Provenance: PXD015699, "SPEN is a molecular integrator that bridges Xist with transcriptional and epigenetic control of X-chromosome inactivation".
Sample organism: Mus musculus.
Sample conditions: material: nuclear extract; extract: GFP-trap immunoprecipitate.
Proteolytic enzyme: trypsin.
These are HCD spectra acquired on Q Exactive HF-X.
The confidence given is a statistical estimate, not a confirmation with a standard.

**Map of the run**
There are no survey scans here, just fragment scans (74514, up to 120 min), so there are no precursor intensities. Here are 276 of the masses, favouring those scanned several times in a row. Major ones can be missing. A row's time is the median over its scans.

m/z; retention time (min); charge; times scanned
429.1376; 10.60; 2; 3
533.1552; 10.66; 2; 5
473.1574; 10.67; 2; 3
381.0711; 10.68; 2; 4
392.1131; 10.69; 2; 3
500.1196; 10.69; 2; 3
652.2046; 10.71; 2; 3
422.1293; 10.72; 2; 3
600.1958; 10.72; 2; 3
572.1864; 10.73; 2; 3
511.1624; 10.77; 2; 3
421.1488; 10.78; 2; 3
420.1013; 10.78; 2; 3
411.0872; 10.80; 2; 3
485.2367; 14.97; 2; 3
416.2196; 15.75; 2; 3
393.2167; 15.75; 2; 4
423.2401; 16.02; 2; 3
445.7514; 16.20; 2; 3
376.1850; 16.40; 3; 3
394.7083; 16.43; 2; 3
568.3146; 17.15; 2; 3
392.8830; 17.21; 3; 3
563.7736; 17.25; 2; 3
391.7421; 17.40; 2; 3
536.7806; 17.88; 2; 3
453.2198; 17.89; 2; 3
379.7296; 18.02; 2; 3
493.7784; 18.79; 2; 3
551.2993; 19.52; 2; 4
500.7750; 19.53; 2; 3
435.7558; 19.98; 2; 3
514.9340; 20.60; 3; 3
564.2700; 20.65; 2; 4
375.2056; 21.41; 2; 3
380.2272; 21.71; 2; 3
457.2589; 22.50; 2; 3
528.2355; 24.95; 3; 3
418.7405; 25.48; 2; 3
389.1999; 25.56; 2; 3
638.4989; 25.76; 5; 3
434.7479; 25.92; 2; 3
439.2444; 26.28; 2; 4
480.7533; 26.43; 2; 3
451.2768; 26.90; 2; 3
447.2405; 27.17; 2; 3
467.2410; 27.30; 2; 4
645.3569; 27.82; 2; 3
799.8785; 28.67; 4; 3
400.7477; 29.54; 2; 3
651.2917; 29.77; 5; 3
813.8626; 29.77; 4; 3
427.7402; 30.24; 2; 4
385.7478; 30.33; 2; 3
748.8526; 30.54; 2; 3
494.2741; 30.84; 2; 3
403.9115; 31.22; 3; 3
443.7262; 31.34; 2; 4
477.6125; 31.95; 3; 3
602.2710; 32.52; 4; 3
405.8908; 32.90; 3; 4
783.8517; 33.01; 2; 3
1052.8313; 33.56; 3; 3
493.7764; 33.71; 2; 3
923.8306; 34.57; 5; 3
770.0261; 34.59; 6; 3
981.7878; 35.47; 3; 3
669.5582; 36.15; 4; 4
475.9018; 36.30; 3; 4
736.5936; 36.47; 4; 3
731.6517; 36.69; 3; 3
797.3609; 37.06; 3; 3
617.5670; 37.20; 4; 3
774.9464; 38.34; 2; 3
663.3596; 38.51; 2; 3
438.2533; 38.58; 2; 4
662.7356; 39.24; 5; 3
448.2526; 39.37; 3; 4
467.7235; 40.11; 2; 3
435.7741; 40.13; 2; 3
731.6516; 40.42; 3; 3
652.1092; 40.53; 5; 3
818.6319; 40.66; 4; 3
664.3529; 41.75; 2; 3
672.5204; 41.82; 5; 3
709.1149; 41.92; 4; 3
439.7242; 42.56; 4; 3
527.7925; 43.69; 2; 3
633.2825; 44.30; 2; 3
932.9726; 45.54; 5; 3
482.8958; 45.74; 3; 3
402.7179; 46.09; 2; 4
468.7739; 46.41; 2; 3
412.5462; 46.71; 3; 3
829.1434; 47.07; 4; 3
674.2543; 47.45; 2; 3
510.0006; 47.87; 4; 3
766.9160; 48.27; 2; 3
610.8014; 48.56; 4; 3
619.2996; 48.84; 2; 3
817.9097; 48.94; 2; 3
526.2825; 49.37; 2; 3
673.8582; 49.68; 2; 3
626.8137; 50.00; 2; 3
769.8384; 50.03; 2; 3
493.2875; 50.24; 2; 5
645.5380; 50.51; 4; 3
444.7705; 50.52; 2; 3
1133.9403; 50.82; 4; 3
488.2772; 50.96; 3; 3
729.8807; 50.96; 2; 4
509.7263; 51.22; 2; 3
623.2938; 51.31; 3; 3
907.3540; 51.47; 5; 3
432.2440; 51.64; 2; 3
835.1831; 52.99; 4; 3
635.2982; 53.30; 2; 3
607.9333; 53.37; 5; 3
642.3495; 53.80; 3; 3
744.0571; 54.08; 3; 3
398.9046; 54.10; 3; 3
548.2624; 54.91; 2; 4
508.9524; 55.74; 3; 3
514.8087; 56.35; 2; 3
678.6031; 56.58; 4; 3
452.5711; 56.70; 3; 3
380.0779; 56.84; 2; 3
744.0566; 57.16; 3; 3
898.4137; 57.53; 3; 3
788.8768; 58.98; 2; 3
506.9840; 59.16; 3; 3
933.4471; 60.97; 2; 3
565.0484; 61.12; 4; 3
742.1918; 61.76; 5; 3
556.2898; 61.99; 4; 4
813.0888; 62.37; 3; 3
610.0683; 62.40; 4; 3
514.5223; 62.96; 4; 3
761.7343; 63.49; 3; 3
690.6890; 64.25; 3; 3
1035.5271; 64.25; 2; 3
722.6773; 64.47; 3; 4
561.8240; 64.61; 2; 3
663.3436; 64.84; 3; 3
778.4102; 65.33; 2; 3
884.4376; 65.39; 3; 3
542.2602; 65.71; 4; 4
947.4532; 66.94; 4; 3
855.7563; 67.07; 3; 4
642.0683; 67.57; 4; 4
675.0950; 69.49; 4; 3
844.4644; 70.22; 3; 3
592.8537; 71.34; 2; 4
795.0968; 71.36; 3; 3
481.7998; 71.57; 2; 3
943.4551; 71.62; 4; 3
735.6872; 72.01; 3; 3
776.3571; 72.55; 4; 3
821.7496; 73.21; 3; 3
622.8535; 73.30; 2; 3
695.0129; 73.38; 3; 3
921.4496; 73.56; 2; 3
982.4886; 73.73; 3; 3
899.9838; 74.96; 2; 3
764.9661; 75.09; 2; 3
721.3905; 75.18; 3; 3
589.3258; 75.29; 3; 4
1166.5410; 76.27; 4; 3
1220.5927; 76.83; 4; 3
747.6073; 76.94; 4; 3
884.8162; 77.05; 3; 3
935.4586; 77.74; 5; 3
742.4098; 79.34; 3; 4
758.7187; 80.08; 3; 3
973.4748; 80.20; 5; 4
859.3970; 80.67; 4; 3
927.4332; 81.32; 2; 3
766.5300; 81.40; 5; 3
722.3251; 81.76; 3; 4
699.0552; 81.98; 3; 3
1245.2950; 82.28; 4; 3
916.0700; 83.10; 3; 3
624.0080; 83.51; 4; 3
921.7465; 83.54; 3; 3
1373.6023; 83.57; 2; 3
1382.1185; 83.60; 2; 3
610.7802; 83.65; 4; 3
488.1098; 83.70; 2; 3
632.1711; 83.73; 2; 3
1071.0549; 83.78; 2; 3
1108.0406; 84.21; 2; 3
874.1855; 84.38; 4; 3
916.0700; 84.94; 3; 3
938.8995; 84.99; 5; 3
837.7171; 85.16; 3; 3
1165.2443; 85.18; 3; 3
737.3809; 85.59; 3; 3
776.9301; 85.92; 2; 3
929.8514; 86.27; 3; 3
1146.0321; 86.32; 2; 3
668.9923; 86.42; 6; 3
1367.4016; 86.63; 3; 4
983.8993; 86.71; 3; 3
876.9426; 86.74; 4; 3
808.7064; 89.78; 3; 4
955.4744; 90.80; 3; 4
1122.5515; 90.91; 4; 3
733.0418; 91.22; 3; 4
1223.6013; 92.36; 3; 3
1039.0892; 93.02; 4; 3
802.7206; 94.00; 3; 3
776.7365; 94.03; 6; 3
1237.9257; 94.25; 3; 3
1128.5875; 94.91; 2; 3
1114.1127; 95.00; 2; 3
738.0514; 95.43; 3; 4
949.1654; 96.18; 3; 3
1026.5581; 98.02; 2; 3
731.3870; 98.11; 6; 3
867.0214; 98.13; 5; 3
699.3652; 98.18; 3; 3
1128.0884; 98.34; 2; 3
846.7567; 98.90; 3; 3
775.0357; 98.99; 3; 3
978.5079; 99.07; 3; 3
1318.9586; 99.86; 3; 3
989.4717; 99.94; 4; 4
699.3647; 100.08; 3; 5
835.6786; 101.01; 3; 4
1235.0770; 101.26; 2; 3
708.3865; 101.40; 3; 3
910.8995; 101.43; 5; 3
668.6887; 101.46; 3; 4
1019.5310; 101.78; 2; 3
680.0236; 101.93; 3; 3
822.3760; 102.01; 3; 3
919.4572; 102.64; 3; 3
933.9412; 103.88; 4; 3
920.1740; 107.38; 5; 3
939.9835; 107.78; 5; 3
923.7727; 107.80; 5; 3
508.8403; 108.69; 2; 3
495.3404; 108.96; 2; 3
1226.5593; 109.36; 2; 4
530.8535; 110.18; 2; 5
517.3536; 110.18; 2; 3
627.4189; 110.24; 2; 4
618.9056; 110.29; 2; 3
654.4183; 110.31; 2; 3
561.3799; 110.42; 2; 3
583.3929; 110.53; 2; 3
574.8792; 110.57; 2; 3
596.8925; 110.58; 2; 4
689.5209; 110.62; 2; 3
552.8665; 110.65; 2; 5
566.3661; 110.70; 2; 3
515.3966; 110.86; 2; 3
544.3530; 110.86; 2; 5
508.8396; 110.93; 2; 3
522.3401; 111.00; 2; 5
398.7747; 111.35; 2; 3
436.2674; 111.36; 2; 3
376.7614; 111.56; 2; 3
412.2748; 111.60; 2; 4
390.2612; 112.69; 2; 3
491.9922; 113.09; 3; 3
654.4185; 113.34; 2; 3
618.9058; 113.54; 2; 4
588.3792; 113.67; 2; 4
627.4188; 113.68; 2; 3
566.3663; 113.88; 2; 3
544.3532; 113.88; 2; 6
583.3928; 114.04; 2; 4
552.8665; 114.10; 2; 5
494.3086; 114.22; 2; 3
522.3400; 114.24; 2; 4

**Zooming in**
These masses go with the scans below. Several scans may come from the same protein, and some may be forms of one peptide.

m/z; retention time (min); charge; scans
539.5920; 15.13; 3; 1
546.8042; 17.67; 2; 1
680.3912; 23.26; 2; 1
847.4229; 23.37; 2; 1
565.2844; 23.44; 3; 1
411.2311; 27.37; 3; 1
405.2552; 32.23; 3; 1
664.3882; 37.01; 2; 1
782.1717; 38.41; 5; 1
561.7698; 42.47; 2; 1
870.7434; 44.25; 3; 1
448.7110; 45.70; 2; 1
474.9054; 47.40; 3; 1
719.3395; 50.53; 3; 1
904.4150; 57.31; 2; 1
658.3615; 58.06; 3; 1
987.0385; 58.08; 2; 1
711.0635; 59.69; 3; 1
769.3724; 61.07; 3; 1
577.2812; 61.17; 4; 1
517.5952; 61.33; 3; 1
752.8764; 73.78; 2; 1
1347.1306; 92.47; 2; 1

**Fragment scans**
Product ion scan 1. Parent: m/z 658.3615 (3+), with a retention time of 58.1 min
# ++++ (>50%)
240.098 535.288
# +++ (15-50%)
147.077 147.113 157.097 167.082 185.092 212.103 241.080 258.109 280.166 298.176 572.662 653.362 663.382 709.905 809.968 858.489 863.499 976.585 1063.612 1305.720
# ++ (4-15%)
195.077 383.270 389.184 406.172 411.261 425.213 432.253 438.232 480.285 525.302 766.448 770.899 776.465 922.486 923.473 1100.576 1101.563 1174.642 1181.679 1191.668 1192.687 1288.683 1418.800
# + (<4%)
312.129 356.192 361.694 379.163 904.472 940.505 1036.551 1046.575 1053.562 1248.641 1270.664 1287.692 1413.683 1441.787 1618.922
What it could be:
1. EQPSLLNQSLSLKPYQK - high
Fragment assignments:
- 147.113: y1
- 157.097: internal PS-CO
- 167.082: internal PS-H2O
- 185.092: internal PS
- 240.098: b2-H2O
- 241.080: b2-NH3
- 258.109: b2
- 280.166: internal PSL-H2O
- 298.176: internal PSL
- 356.192: internal LNQ
- 389.184: internal PYQ
- 411.261: internal PSLL
- 432.253: y7²⁺
- 438.232: y3
- 480.285: y8-NH3²⁺
- 525.302: internal PSLLN
- 535.288: y4
- 572.662: y15³⁺
- 653.362: y11²⁺
- 663.382: y5
- 709.905: y12²⁺
- 766.448: y13²⁺
- 776.465: y6
- 809.968: y14²⁺
- 858.489: y15²⁺
- 863.499: y7
- 976.585: y8
- 1063.612: y9
- 1174.642: y10-NH3
- 1191.668: y10
- 1288.683: y11-NH3
- 1305.720: y11
- 1418.800: y12
- 1618.922: y14

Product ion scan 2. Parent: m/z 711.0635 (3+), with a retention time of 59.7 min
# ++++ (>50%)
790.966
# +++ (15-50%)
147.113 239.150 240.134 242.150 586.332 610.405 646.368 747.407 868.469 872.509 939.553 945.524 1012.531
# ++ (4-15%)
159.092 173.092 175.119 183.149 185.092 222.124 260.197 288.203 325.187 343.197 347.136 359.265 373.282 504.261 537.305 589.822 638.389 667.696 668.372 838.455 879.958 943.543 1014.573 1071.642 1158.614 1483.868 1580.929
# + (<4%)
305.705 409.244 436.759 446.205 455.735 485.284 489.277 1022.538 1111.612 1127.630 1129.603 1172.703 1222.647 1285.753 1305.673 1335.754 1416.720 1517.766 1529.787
What it could be:
1. LQTLKELFPQRSDSDLLK - fairly high
Fragment assignments:
- 147.113: y1
- 242.150: b2
- 260.197: y2
- 325.187: b3-H2O
- 343.197: b3
- 373.282: y3
- 838.455: y14²⁺
- 879.958: b15²⁺
- 945.524: y16²⁺
- 1158.614: y10
- 1305.673: y11
- 1529.787: y13-H2O

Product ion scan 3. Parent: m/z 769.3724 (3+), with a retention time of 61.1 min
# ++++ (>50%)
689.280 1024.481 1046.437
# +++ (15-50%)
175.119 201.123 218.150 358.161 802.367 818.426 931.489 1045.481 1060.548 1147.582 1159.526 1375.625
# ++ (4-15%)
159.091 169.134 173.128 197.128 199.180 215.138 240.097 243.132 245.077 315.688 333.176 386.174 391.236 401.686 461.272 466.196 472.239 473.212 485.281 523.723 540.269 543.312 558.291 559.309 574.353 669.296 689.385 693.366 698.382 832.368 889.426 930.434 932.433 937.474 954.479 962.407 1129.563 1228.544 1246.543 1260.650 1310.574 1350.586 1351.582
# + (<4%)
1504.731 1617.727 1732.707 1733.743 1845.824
What it could be:
1. RNDSSELEDLSELEDLKDAK - high
Fragment assignments:
- 201.123: y2-NH3
- 215.138: internal EL-CO
- 218.150: y2
- 243.132: internal EL
- 245.077: internal ED
- 333.176: y3
- 358.161: internal LED
- 386.174: b3
- 401.686: b7²⁺
- 461.272: y4
- 472.239: internal DLKD
- 473.212: b4
- 523.723: b9²⁺
- 574.353: y5
- 689.280: b6
- 689.385: y6
- 802.367: b7
- 818.426: y7
- 1046.437: b9
- 1060.548: y9
- 1129.563: y10-H2O
- 1147.582: y10
- 1159.526: b10
- 1228.544: b11-H2O
- 1246.543: b11
- 1260.650: y11
- 1504.731: y13
- 1617.727: b14
- 1845.824: b16

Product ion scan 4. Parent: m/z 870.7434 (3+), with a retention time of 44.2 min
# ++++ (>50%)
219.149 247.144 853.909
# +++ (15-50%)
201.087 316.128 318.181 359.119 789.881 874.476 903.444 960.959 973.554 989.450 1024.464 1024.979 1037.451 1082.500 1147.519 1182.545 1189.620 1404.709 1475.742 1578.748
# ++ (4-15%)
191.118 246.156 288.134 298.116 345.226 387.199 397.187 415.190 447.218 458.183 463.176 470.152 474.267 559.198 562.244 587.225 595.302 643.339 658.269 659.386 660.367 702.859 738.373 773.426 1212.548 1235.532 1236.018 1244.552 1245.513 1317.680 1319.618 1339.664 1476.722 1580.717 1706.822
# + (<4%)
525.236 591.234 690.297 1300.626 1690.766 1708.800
What it could be:
1. VFAEDQDVQCASQSEVTNGKEVAR - high
Fragment assignments:
- 201.087: internal AE
- 219.149: a2
- 246.156: y2
- 247.144: b2
- 318.181: b3
- 345.226: y3
- 359.119: internal DQD
- 447.218: b4
- 474.267: y4
- 562.244: b5
- 659.386: y6
- 702.859: y13²⁺
- 738.373: y14²⁺
- 773.426: y7
- 789.881: y15²⁺
- 853.909: y16²⁺
- 874.476: y8
- 903.444: y17²⁺
- 960.959: y18²⁺
- 973.554: y9
- 1024.979: y19²⁺
- 1082.500: y20²⁺
- 1182.545: y22²⁺
- 1189.620: y11
- 1317.680: y12
- 1404.709: y13
- 1475.742: y14
- 1578.748: y15
- 1706.822: y16

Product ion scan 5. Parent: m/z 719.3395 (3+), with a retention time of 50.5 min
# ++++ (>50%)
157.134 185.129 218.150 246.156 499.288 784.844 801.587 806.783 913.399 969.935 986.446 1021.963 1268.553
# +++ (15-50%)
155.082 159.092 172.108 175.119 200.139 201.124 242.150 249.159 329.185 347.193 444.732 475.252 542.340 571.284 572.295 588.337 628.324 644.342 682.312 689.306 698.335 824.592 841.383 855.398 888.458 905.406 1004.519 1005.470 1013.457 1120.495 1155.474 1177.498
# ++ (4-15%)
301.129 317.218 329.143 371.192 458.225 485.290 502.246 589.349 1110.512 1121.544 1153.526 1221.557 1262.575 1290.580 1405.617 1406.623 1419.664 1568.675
What it could be:
1. LAFDDRNYSADHYLQEAK - high
Fragment assignments:
- 157.134: a2
- 185.129: b2
- 200.139: y2-H2O
- 201.124: y2-NH3
- 218.150: y2
- 242.150: internal LQ
- 301.129: internal HY
- 329.143: internal QEA
- 329.185: y3-H2O
- 347.193: y3
- 371.192: internal LQE
- 444.732: y7²⁺
- 458.225: y4-NH3
- 475.252: y4
- 502.246: y8²⁺
- 588.337: y5
- 784.844: b13²⁺
- 841.383: b14²⁺
- 855.398: y14²⁺
- 888.458: y7
- 905.406: b15²⁺
- 969.935: b16²⁺
- 986.446: y16²⁺
- 1013.457: y17-NH3²⁺
- 1021.963: y17²⁺
- 1153.526: b10
- 1268.553: b11
- 1405.617: b12
- 1406.623: b12 M+1
- 1568.675: b13

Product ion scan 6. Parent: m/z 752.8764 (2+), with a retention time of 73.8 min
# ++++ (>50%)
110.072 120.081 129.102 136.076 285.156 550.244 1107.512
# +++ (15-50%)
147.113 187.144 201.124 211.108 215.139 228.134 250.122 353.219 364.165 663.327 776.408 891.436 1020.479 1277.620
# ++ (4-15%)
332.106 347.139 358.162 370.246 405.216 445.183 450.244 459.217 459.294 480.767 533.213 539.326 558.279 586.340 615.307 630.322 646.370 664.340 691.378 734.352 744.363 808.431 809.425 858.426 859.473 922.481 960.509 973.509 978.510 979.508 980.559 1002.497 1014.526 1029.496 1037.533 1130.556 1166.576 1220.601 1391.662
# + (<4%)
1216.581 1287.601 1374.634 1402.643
What it could be:
1. INGLSEDLIWNCK - high
Fragment assignments:
- 129.102: y1-H2O
- 147.113: y1
- 201.124: internal LS
- 211.108: b2-NH3
- 228.134: b2
- 250.122: y2
- 285.156: b3
- 332.106: internal SED
- 347.139: y3-NH3
- 358.162: internal EDL
- 364.165: y3
- 533.213: y4-NH3
- 550.244: y4
- 663.327: y5
- 744.363: precursor-NH3²⁺
- 776.408: y6
- 891.436: y7
- 1020.479: y8
- 1107.512: y9
- 1220.601: y10
- 1277.620: y11
- 1374.634: y12-NH3
- 1391.662: y12

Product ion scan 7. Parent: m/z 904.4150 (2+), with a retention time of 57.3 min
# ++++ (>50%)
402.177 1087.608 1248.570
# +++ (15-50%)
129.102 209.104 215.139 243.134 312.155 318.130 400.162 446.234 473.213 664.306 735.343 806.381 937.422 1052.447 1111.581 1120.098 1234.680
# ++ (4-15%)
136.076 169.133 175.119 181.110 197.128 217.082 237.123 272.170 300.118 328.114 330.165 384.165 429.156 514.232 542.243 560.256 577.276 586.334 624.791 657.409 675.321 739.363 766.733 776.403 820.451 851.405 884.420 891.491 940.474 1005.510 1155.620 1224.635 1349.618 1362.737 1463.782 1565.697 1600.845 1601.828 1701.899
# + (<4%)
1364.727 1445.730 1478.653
What it could be:
1. IESETPVDMAASMPSSR - high
Fragment assignments:
- 169.133: internal PV-CO
- 175.119: y1
- 197.128: internal PV
- 215.139: a2
- 217.082: internal ES
- 243.134: b2
- 300.118: internal SET-H2O
- 312.155: b3-H2O
- 318.130: internal SET
- 330.165: b3
- 446.234: y4
- 514.232: internal PVDMA
- 542.243: b5-H2O
- 560.256: b5
- 577.276: y5
- 624.791: y12²⁺
- 664.306: y6
- 735.343: y7
- 806.381: y8
- 937.422: y9
- 1052.447: y10
- 1248.570: y12
- 1349.618: y13
- 1478.653: y14
- 1565.697: y15
Further peaks fit a co-eluting peptide: TYHAPAQQLTHTQFPVASSISLASR/3 at m/z 904.47, with b3 402.177, b4 473.213, y8 820.451, y9 891.491, y11 1087.608, y12 1234.680, y13 1362.737, y14 1463.782, y15 1600.845, y16 1701.899

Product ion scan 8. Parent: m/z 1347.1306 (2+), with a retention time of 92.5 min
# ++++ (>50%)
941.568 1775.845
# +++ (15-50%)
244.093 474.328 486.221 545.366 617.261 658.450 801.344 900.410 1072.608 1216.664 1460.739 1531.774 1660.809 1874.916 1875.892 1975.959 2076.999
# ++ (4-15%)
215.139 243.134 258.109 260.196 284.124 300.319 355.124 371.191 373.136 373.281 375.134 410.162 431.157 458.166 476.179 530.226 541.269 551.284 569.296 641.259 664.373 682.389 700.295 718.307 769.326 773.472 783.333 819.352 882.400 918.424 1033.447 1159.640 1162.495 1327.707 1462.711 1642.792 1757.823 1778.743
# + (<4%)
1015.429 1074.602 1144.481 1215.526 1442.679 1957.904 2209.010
What it could be:
1. LEQDMTTVDEADEGSMPADIATLLK - high
Fragment assignments:
- 215.139: a2
- 243.134: b2
- 244.093: internal QD
- 258.109: internal EQ
- 260.196: y2
- 284.124: internal PAD
- 355.124: internal EQD-H2O
- 371.191: b3
- 373.136: internal EQD
- 373.281: y3
- 375.134: internal QDM
- 474.328: y4
- 476.179: internal QDMT
- 486.221: b4
- 545.366: y5
- 569.296: internal PADIAT
- 617.261: b5
- 658.450: y6
- 700.295: b6-H2O
- 718.307: b6
- 773.472: y7
- 801.344: b7-H2O
- 819.352: b7
- 900.410: b8-H2O
- 918.424: b8
- 941.568: y9
- 1015.429: b9-H2O
- 1033.447: b9
- 1072.608: y10
- 1144.481: b10-H2O
- 1159.640: y11
- 1162.495: b10
- 1215.526: b11-H2O
- 1216.664: y12
- 1327.707: y13-H2O
- 1460.739: y14
- 1531.774: y15
- 1642.792: y16-H2O
- 1660.809: y16
- 1757.823: y17-H2O
- 1775.845: y17
- 1874.916: y18
- 1975.959: y19
- 2076.999: y20

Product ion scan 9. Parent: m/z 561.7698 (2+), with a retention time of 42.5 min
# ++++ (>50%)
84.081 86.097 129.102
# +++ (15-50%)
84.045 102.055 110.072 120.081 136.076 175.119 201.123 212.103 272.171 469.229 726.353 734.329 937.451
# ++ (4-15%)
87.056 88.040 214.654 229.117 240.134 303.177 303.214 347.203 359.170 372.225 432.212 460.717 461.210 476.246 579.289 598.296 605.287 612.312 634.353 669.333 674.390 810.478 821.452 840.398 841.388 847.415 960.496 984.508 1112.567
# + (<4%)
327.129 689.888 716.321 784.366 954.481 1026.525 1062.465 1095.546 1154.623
What it could be:
1. ANPNFFEQR - high
Fragment assignments:
- 84.045: immonium E-H2O
- 87.056: immonium N
- 102.055: immonium E
- 120.081: immonium F
- 175.119: y1
- 303.177: y2
- 359.170: internal PNF
- 460.717: y7-NH3²⁺
- 469.229: y7²⁺
- 579.289: y4
- 726.353: y5
- 840.398: y6
- 937.451: y7

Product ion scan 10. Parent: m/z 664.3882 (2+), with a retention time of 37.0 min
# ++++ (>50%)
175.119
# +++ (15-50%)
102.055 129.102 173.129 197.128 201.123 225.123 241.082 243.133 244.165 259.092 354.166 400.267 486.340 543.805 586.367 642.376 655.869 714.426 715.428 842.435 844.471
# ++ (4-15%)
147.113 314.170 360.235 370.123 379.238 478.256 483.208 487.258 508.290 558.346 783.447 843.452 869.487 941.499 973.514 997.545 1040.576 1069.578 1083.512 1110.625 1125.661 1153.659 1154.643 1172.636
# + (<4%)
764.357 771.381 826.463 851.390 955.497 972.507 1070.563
What it could be:
1. TVIQERDVVIR - high
Fragment assignments:
- 102.055: immonium E
- 173.129: a2
- 175.119: y1
- 201.123: b2
- 314.170: internal DVV
- 379.238: y6²⁺
- 486.340: y4
- 655.869: precursor-NH3²⁺
- 842.435: b7
- 869.487: y7-NH3
- 941.499: b8
- 997.545: y8-NH3
- 1040.576: b9
- 1110.625: y9-NH3
- 1125.661: a10
- 1153.659: b10

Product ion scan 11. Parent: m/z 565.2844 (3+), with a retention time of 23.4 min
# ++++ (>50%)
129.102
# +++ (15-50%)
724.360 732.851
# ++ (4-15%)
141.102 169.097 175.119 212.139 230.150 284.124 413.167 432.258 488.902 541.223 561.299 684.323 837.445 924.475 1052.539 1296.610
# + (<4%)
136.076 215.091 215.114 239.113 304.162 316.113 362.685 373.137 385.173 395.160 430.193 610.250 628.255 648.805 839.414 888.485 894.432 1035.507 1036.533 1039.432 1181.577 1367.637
What it could be:
1. TKPADEQSIYEKER - high
Fragment assignments:
- 136.076: immonium Y
- 141.102: internal PA-CO
- 169.097: internal PA
- 175.119: y1
- 212.139: b2-H2O
- 230.150: b2
- 284.124: internal PAD
- 304.162: y2
- 316.113: internal ADE
- 362.685: y5²⁺
- 373.137: internal DEQ
- 413.167: internal PADE
- 432.258: y3
- 488.902: y12³⁺
- 541.223: internal PADEQ
- 561.299: y4
- 628.255: internal PADEQS
- 648.805: y10²⁺
- 684.323: y11²⁺
- 724.360: y5
- 732.851: y12²⁺
- 837.445: y6
- 924.475: y7
- 1035.507: y8-NH3
- 1052.539: y8
- 1181.577: y9
- 1296.610: y10
- 1367.637: y11

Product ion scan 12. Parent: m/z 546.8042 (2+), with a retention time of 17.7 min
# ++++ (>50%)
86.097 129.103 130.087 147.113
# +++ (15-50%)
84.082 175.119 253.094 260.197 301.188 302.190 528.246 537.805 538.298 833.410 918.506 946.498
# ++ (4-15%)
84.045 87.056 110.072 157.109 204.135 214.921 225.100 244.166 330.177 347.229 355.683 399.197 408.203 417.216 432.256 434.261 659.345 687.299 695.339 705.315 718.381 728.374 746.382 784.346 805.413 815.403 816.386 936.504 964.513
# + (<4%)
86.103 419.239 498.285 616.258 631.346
What it could be:
1. RTVSQSSSLK - high
Fragment assignments:
- 84.045: immonium Q-NH3
- 84.082: immonium K-NH3
- 86.097: immonium L/I
- 129.103: y1-H2O
- 130.087: y1-NH3
- 147.113: y1
- 260.197: y2
- 330.177: b6²⁺
- 347.229: y3
- 408.203: b8-H2O²⁺
- 417.216: b8²⁺
- 434.261: y4
- 537.805: precursor-H2O²⁺
- 538.298: precursor-NH3²⁺
- 631.346: y6-H2O
- 659.345: b6
- 718.381: y7-H2O
- 728.374: b7-H2O
- 746.382: b7
- 805.413: a8
- 815.403: b8-H2O
- 816.386: b8-NH3
- 833.410: b8
- 918.506: a9
- 936.504: y9
- 946.498: b9

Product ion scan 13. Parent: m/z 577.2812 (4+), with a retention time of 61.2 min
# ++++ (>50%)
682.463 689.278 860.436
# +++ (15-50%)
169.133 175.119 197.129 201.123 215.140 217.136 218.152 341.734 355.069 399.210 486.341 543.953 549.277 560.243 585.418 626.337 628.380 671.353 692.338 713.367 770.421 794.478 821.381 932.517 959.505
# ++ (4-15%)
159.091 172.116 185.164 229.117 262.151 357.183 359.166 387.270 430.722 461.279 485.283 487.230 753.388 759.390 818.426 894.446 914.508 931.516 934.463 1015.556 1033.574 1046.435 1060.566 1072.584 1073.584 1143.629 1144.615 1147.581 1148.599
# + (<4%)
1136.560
The same neutral mass as scan 3, in a different charge state and at about the same time. The peaks in common include scan 3's b6, b9, y2, y4, y7, y9 and y10.
What it could be:
1. RNDSSELEDLSELEDLKDAK - fairly high
Fragment assignments:
- 201.123: y2-NH3
- 218.152: y2
- 461.279: y4
- 560.243: b5
- 689.278: b6
- 818.426: y7
- 931.516: y8
- 1046.435: b9
- 1060.566: y9
- 1147.581: y10

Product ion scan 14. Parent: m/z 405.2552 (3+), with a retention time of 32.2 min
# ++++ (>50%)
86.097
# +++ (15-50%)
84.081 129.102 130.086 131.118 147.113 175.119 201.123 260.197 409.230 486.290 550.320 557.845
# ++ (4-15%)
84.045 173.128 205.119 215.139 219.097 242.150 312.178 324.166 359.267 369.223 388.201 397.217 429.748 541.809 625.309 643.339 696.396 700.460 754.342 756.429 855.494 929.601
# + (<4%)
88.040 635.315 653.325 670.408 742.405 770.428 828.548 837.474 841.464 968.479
What it could be:
1. VGQTKEVLVIK - high
Fragment assignments:
- 84.045: immonium E-H2O
- 84.081: immonium K-NH3
- 86.097: immonium L/I
- 129.102: a2
- 130.086: y1-NH3
- 147.113: y1
- 260.197: y2
- 359.267: y3
- 557.845: y10²⁺
- 643.339: b6
- 700.460: y6
- 742.405: b7
- 828.548: y7
- 837.474: b8-H2O
- 855.494: b8
- 929.601: y8
Further peaks fit a co-eluting peptide: VEVSHVTLEDTPHR/4 at m/z 405.46, with y1 175.119, y2 312.178, y3 409.230, y5 625.309, y6 754.342, y8 968.479

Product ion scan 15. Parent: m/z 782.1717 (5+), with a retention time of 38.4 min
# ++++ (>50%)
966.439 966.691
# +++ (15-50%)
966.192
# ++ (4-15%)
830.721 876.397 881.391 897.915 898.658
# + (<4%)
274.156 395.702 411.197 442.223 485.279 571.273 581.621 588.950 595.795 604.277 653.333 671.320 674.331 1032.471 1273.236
What it could be: not identified

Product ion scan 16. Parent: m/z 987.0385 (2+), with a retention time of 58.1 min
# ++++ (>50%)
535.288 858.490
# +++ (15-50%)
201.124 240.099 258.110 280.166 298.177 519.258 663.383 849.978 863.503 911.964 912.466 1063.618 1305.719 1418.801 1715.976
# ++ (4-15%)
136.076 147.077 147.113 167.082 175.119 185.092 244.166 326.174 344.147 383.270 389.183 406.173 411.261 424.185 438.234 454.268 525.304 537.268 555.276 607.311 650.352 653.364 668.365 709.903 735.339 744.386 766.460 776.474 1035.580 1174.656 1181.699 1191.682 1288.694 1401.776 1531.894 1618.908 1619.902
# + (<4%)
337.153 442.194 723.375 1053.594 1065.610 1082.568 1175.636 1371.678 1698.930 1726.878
Same neutral mass as scan 1, at another charge and at about the same time. Recurring here: scan 1's y10, y11, y11²⁺, y12, y12²⁺, y13²⁺, y14 and y15²⁺.
What it could be:
1. EQPSLLNQSLSLKPYQK - high
Fragment assignments:
- 136.076: immonium Y
- 147.113: y1
- 167.082: internal PS-H2O
- 185.092: internal PS
- 201.124: internal SL
- 240.099: b2-H2O
- 258.110: b2
- 280.166: internal PSL-H2O
- 298.177: internal PSL
- 337.153: b3-H2O
- 389.183: internal PYQ
- 411.261: internal PSLL
- 424.185: b4-H2O
- 438.234: y3
- 442.194: b4
- 525.304: internal PSLLN
- 535.288: y4
- 537.268: b5-H2O
- 555.276: b5
- 650.352: b6-H2O
- 653.364: y11²⁺
- 663.383: y5
- 668.365: b6
- 709.903: y12²⁺
- 766.460: y13²⁺
- 776.474: y6
- 849.978: y15-NH3²⁺
- 858.490: y15²⁺
- 863.503: y7
- 1063.618: y9
- 1174.656: y10-NH3
- 1191.682: y10
- 1288.694: y11-NH3
- 1305.719: y11
- 1401.776: y12-NH3
- 1418.801: y12
- 1531.894: y13
- 1618.908: y14
- 1619.902: y14 M+1
- 1698.930: b15
- 1715.976: y15

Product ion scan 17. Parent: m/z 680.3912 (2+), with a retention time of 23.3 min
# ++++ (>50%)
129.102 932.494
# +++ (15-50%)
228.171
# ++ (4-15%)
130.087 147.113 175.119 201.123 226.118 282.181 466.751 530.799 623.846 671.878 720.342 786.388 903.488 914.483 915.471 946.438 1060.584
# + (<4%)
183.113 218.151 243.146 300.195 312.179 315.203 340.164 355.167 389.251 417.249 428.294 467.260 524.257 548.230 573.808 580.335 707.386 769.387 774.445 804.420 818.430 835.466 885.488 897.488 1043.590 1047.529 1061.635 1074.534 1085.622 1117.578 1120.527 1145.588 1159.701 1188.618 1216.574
What it could be:
1. ISVKPQNGFNKK - high
Fragment assignments:
- 129.102: y1-H2O
- 130.087: y1-NH3
- 147.113: y1
- 183.113: b2-H2O
- 201.123: b2
- 226.118: internal PQ
- 228.171: internal VK
- 243.146: internal NK
- 282.181: b3-H2O
- 300.195: b3
- 315.203: internal SVK
- 340.164: internal PQN
- 389.251: y3
- 428.294: b4
- 466.751: y8²⁺
- 530.799: y9²⁺
- 580.335: y10²⁺
- 623.846: y11²⁺
- 671.878: precursor-NH3²⁺
- 707.386: y6
- 915.471: y8-NH3
- 932.494: y8
- 1060.584: y9

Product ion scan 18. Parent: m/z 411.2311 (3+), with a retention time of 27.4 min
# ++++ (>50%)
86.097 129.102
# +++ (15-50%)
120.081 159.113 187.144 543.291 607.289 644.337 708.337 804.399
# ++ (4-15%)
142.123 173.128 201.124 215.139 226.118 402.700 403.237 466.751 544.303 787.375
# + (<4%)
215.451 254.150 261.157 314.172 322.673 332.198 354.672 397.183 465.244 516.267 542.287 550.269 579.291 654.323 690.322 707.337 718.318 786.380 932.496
Against scan 17, this peptide measures about 128.10 Da lighter. The peaks in common include that scan's b2. Moved by the same mass, divided by the ion's charge: that scan's y3 to 261.157 (y2 here), y6 to 579.291 (y5 here), y8 to 804.399 (y7 here), y8²⁺ to 402.700 (y7²⁺ here), y9 to 932.496 (y8 here).
What it could be:
1. ISVKPQNGFNK - high
Fragment assignments:
- 86.097: immonium L/I
- 120.081: immonium F
- 129.102: y1-H2O
- 173.128: a2
- 201.124: b2
- 226.118: internal PQ
- 261.157: y2
- 397.183: internal PQNG
- 402.700: y7²⁺
- 465.244: y4
- 466.751: y8²⁺
- 543.291: b10²⁺
- 579.291: y5
- 690.322: y6-NH3
- 707.337: y6
- 787.375: y7-NH3
- 804.399: y7
- 932.496: y8

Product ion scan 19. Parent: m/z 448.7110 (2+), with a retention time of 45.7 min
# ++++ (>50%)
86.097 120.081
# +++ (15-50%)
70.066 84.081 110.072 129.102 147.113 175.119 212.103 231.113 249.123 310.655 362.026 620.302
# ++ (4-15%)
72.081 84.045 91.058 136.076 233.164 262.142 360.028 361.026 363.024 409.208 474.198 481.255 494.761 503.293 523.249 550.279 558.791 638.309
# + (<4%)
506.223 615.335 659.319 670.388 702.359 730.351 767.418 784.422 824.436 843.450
What it could be:
1. EFPNFDK - high
Fragment assignments:
- 70.066: immonium P
- 84.045: immonium E-H2O
- 84.081: immonium K-NH3
- 120.081: immonium F
- 129.102: y1-H2O
- 147.113: y1
- 249.123: a2
- 262.142: y2
- 310.655: y5²⁺
- 409.208: y3
- 474.198: internal PNFD
- 506.223: y4-NH3
- 523.249: y4
- 620.302: y5

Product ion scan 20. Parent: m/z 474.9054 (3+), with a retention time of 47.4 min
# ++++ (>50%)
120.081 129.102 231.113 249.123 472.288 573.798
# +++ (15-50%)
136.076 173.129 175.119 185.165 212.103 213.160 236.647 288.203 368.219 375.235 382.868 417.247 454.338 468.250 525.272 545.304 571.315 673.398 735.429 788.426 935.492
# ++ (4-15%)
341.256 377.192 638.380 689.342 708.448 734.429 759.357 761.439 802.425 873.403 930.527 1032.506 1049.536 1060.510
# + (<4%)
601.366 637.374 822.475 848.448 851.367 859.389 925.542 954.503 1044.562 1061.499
Compared with scan 19, the neutral mass is about 526.29 Da heavier. Shifted by that mass, divided by the ion's charge: scan 19's y1 to 673.398 (y5 here), y2 to 788.426 (y6 here), y3 to 935.492 (y7 here), y4 to 1049.536 (y8 here), y5²⁺ to 573.798 (y9²⁺ here).
What it could be:
1. EFPNFDKQELR - high
Fragment assignments:
- 120.081: immonium F
- 175.119: y1
- 212.103: internal PN
- 249.123: a2
- 288.203: y2
- 382.868: y9³⁺
- 417.247: y3
- 468.250: y7²⁺
- 525.272: y8²⁺
- 545.304: y4
- 573.798: y9²⁺
- 673.398: y5
- 788.426: y6
- 935.492: y7
- 1032.506: y8-NH3
- 1049.536: y8

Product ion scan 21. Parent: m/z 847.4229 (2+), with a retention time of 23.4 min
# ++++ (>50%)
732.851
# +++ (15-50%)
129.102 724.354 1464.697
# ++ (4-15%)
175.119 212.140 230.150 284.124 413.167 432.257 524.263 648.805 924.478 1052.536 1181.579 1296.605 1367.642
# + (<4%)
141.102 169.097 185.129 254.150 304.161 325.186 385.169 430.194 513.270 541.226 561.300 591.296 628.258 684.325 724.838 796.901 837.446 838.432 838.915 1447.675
The same neutral mass as scan 11, at another charge and at about the same time. Recurring here: scan 11's y7, y8, y9, y10, y10²⁺, y11, y11²⁺ and y12²⁺.
What it could be:
1. TKPADEQSIYEKER - high
Fragment assignments:
- 141.102: internal PA-CO
- 169.097: internal PA
- 175.119: y1
- 212.140: b2-H2O
- 230.150: b2
- 284.124: internal PAD
- 304.161: y2
- 413.167: internal PADE
- 432.257: y3
- 513.270: b5
- 541.226: internal PADEQ
- 561.300: y4
- 591.296: y9²⁺
- 628.258: internal PADEQS
- 648.805: y10²⁺
- 684.325: y11²⁺
- 732.851: y12²⁺
- 796.901: y13²⁺
- 837.446: y6
- 838.915: precursor-NH3²⁺
- 924.478: y7
- 1052.536: y8
- 1181.579: y9
- 1296.605: y10
- 1367.642: y11
- 1447.675: y12-NH3
- 1464.697: y12

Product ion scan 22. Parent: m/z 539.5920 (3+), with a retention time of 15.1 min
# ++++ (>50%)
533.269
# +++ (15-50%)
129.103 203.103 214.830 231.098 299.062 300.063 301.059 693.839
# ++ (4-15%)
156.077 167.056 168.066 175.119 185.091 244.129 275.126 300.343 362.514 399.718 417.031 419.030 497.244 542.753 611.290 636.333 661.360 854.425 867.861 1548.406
What it could be:
1. TEDKNSSGHKPSSSR - fairly high
Fragment assignments:
- 175.119: y1
- 185.091: internal PS
- 203.103: a2
- 231.098: b2
- 244.129: internal DK
- 399.718: y7²⁺
- 533.269: y5
- 542.753: b10²⁺
- 636.333: y12²⁺
- 661.360: y6
- 693.839: y13²⁺

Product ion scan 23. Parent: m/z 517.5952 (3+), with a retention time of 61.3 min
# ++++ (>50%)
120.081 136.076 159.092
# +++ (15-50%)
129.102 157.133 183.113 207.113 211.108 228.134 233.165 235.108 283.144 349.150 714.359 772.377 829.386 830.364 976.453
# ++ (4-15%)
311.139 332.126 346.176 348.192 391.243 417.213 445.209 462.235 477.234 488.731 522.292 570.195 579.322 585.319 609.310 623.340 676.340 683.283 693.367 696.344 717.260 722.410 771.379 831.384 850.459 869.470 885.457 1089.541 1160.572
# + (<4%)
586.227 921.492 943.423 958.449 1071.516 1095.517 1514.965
What it could be:
1. LNYAIFDEGHMLK - high
Fragment assignments:
- 120.081: immonium F
- 129.102: y1-H2O
- 136.076: immonium Y
- 207.113: internal YA-CO
- 211.108: b2-NH3
- 228.134: b2
- 235.108: internal YA
- 348.192: internal YAI
- 349.150: internal NYA
- 445.209: b4-NH3
- 462.235: b4
- 488.731: y8²⁺
- 585.319: y5
- 696.344: y6-H2O
- 714.359: y6
- 829.386: y7
- 958.449: y8-H2O
- 976.453: y8
- 1089.541: y9
- 1160.572: y10

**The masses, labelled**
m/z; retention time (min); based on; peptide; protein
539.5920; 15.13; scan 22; TEDKNSSGHKPSSSR; Aff4
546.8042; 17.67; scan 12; RTVSQSSSLK; Aff4
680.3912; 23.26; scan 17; ISVKPQNGFNKK; Smarcad1
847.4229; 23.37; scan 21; TKPADEQSIYEKER; Smarcad1
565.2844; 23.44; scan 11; TKPADEQSIYEKER; Smarcad1
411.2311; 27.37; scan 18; ISVKPQNGFNK; Smarcad1
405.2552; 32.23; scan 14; VGQTKEVLVIK; Smarcad1
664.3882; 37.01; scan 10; TVIQERDVVIR; Smarcad1
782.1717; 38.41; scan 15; no label; -
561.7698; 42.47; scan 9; ANPNFFEQR; Aff4
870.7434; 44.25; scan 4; VFAEDQDVQCASQSEVTNGKEVAR; Smarcad1
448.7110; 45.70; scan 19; EFPNFDK; Smarcad1
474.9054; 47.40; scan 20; EFPNFDKQELR; Smarcad1
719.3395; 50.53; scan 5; LAFDDRNYSADHYLQEAK; Aff4
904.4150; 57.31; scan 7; IESETPVDMAASMPSSR; Aff4
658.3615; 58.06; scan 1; EQPSLLNQSLSLKPYQK; Smarcad1
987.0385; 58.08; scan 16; EQPSLLNQSLSLKPYQK; Smarcad1
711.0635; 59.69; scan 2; LQTLKELFPQRSDSDLLK; Smarcad1
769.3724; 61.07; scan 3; RNDSSELEDLSELEDLKDAK; Smarcad1
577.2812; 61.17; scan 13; RNDSSELEDLSELEDLKDAK; Smarcad1
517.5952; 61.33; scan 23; LNYAIFDEGHMLK; Smarcad1
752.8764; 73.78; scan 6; INGLSEDLIWNCK; Smarcad1
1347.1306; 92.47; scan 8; LEQDMTTVDEADEGSMPADIATLLK; Smarcad1

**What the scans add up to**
- Scans 1, 2, 3, 4, 6, 8, 10, 11, 13, 14, 16, 17, 18, 19, 20, 21 and 23: 14 peptides of SWI/SNF-related matrix-associated actin-dependent regulator of chromatin subfamily A containing DEAD/H box 1 (Smarcad1, Q04692). These scans cover residues 141-178, 258-268, 287-310, 327-338, 429-452, 481-497, 617-629, 689-702, 961-971 and 992-1016 of its 1021 residues.
- Scans 5, 7, 9, 12 and 22: 5 peptides of AF4/FMR2 family member 4 (Aff4, Q9ESC8). These scans cover residues 90-98, 579-595, 779-793, 828-837 and 903-920 of its 1160 residues.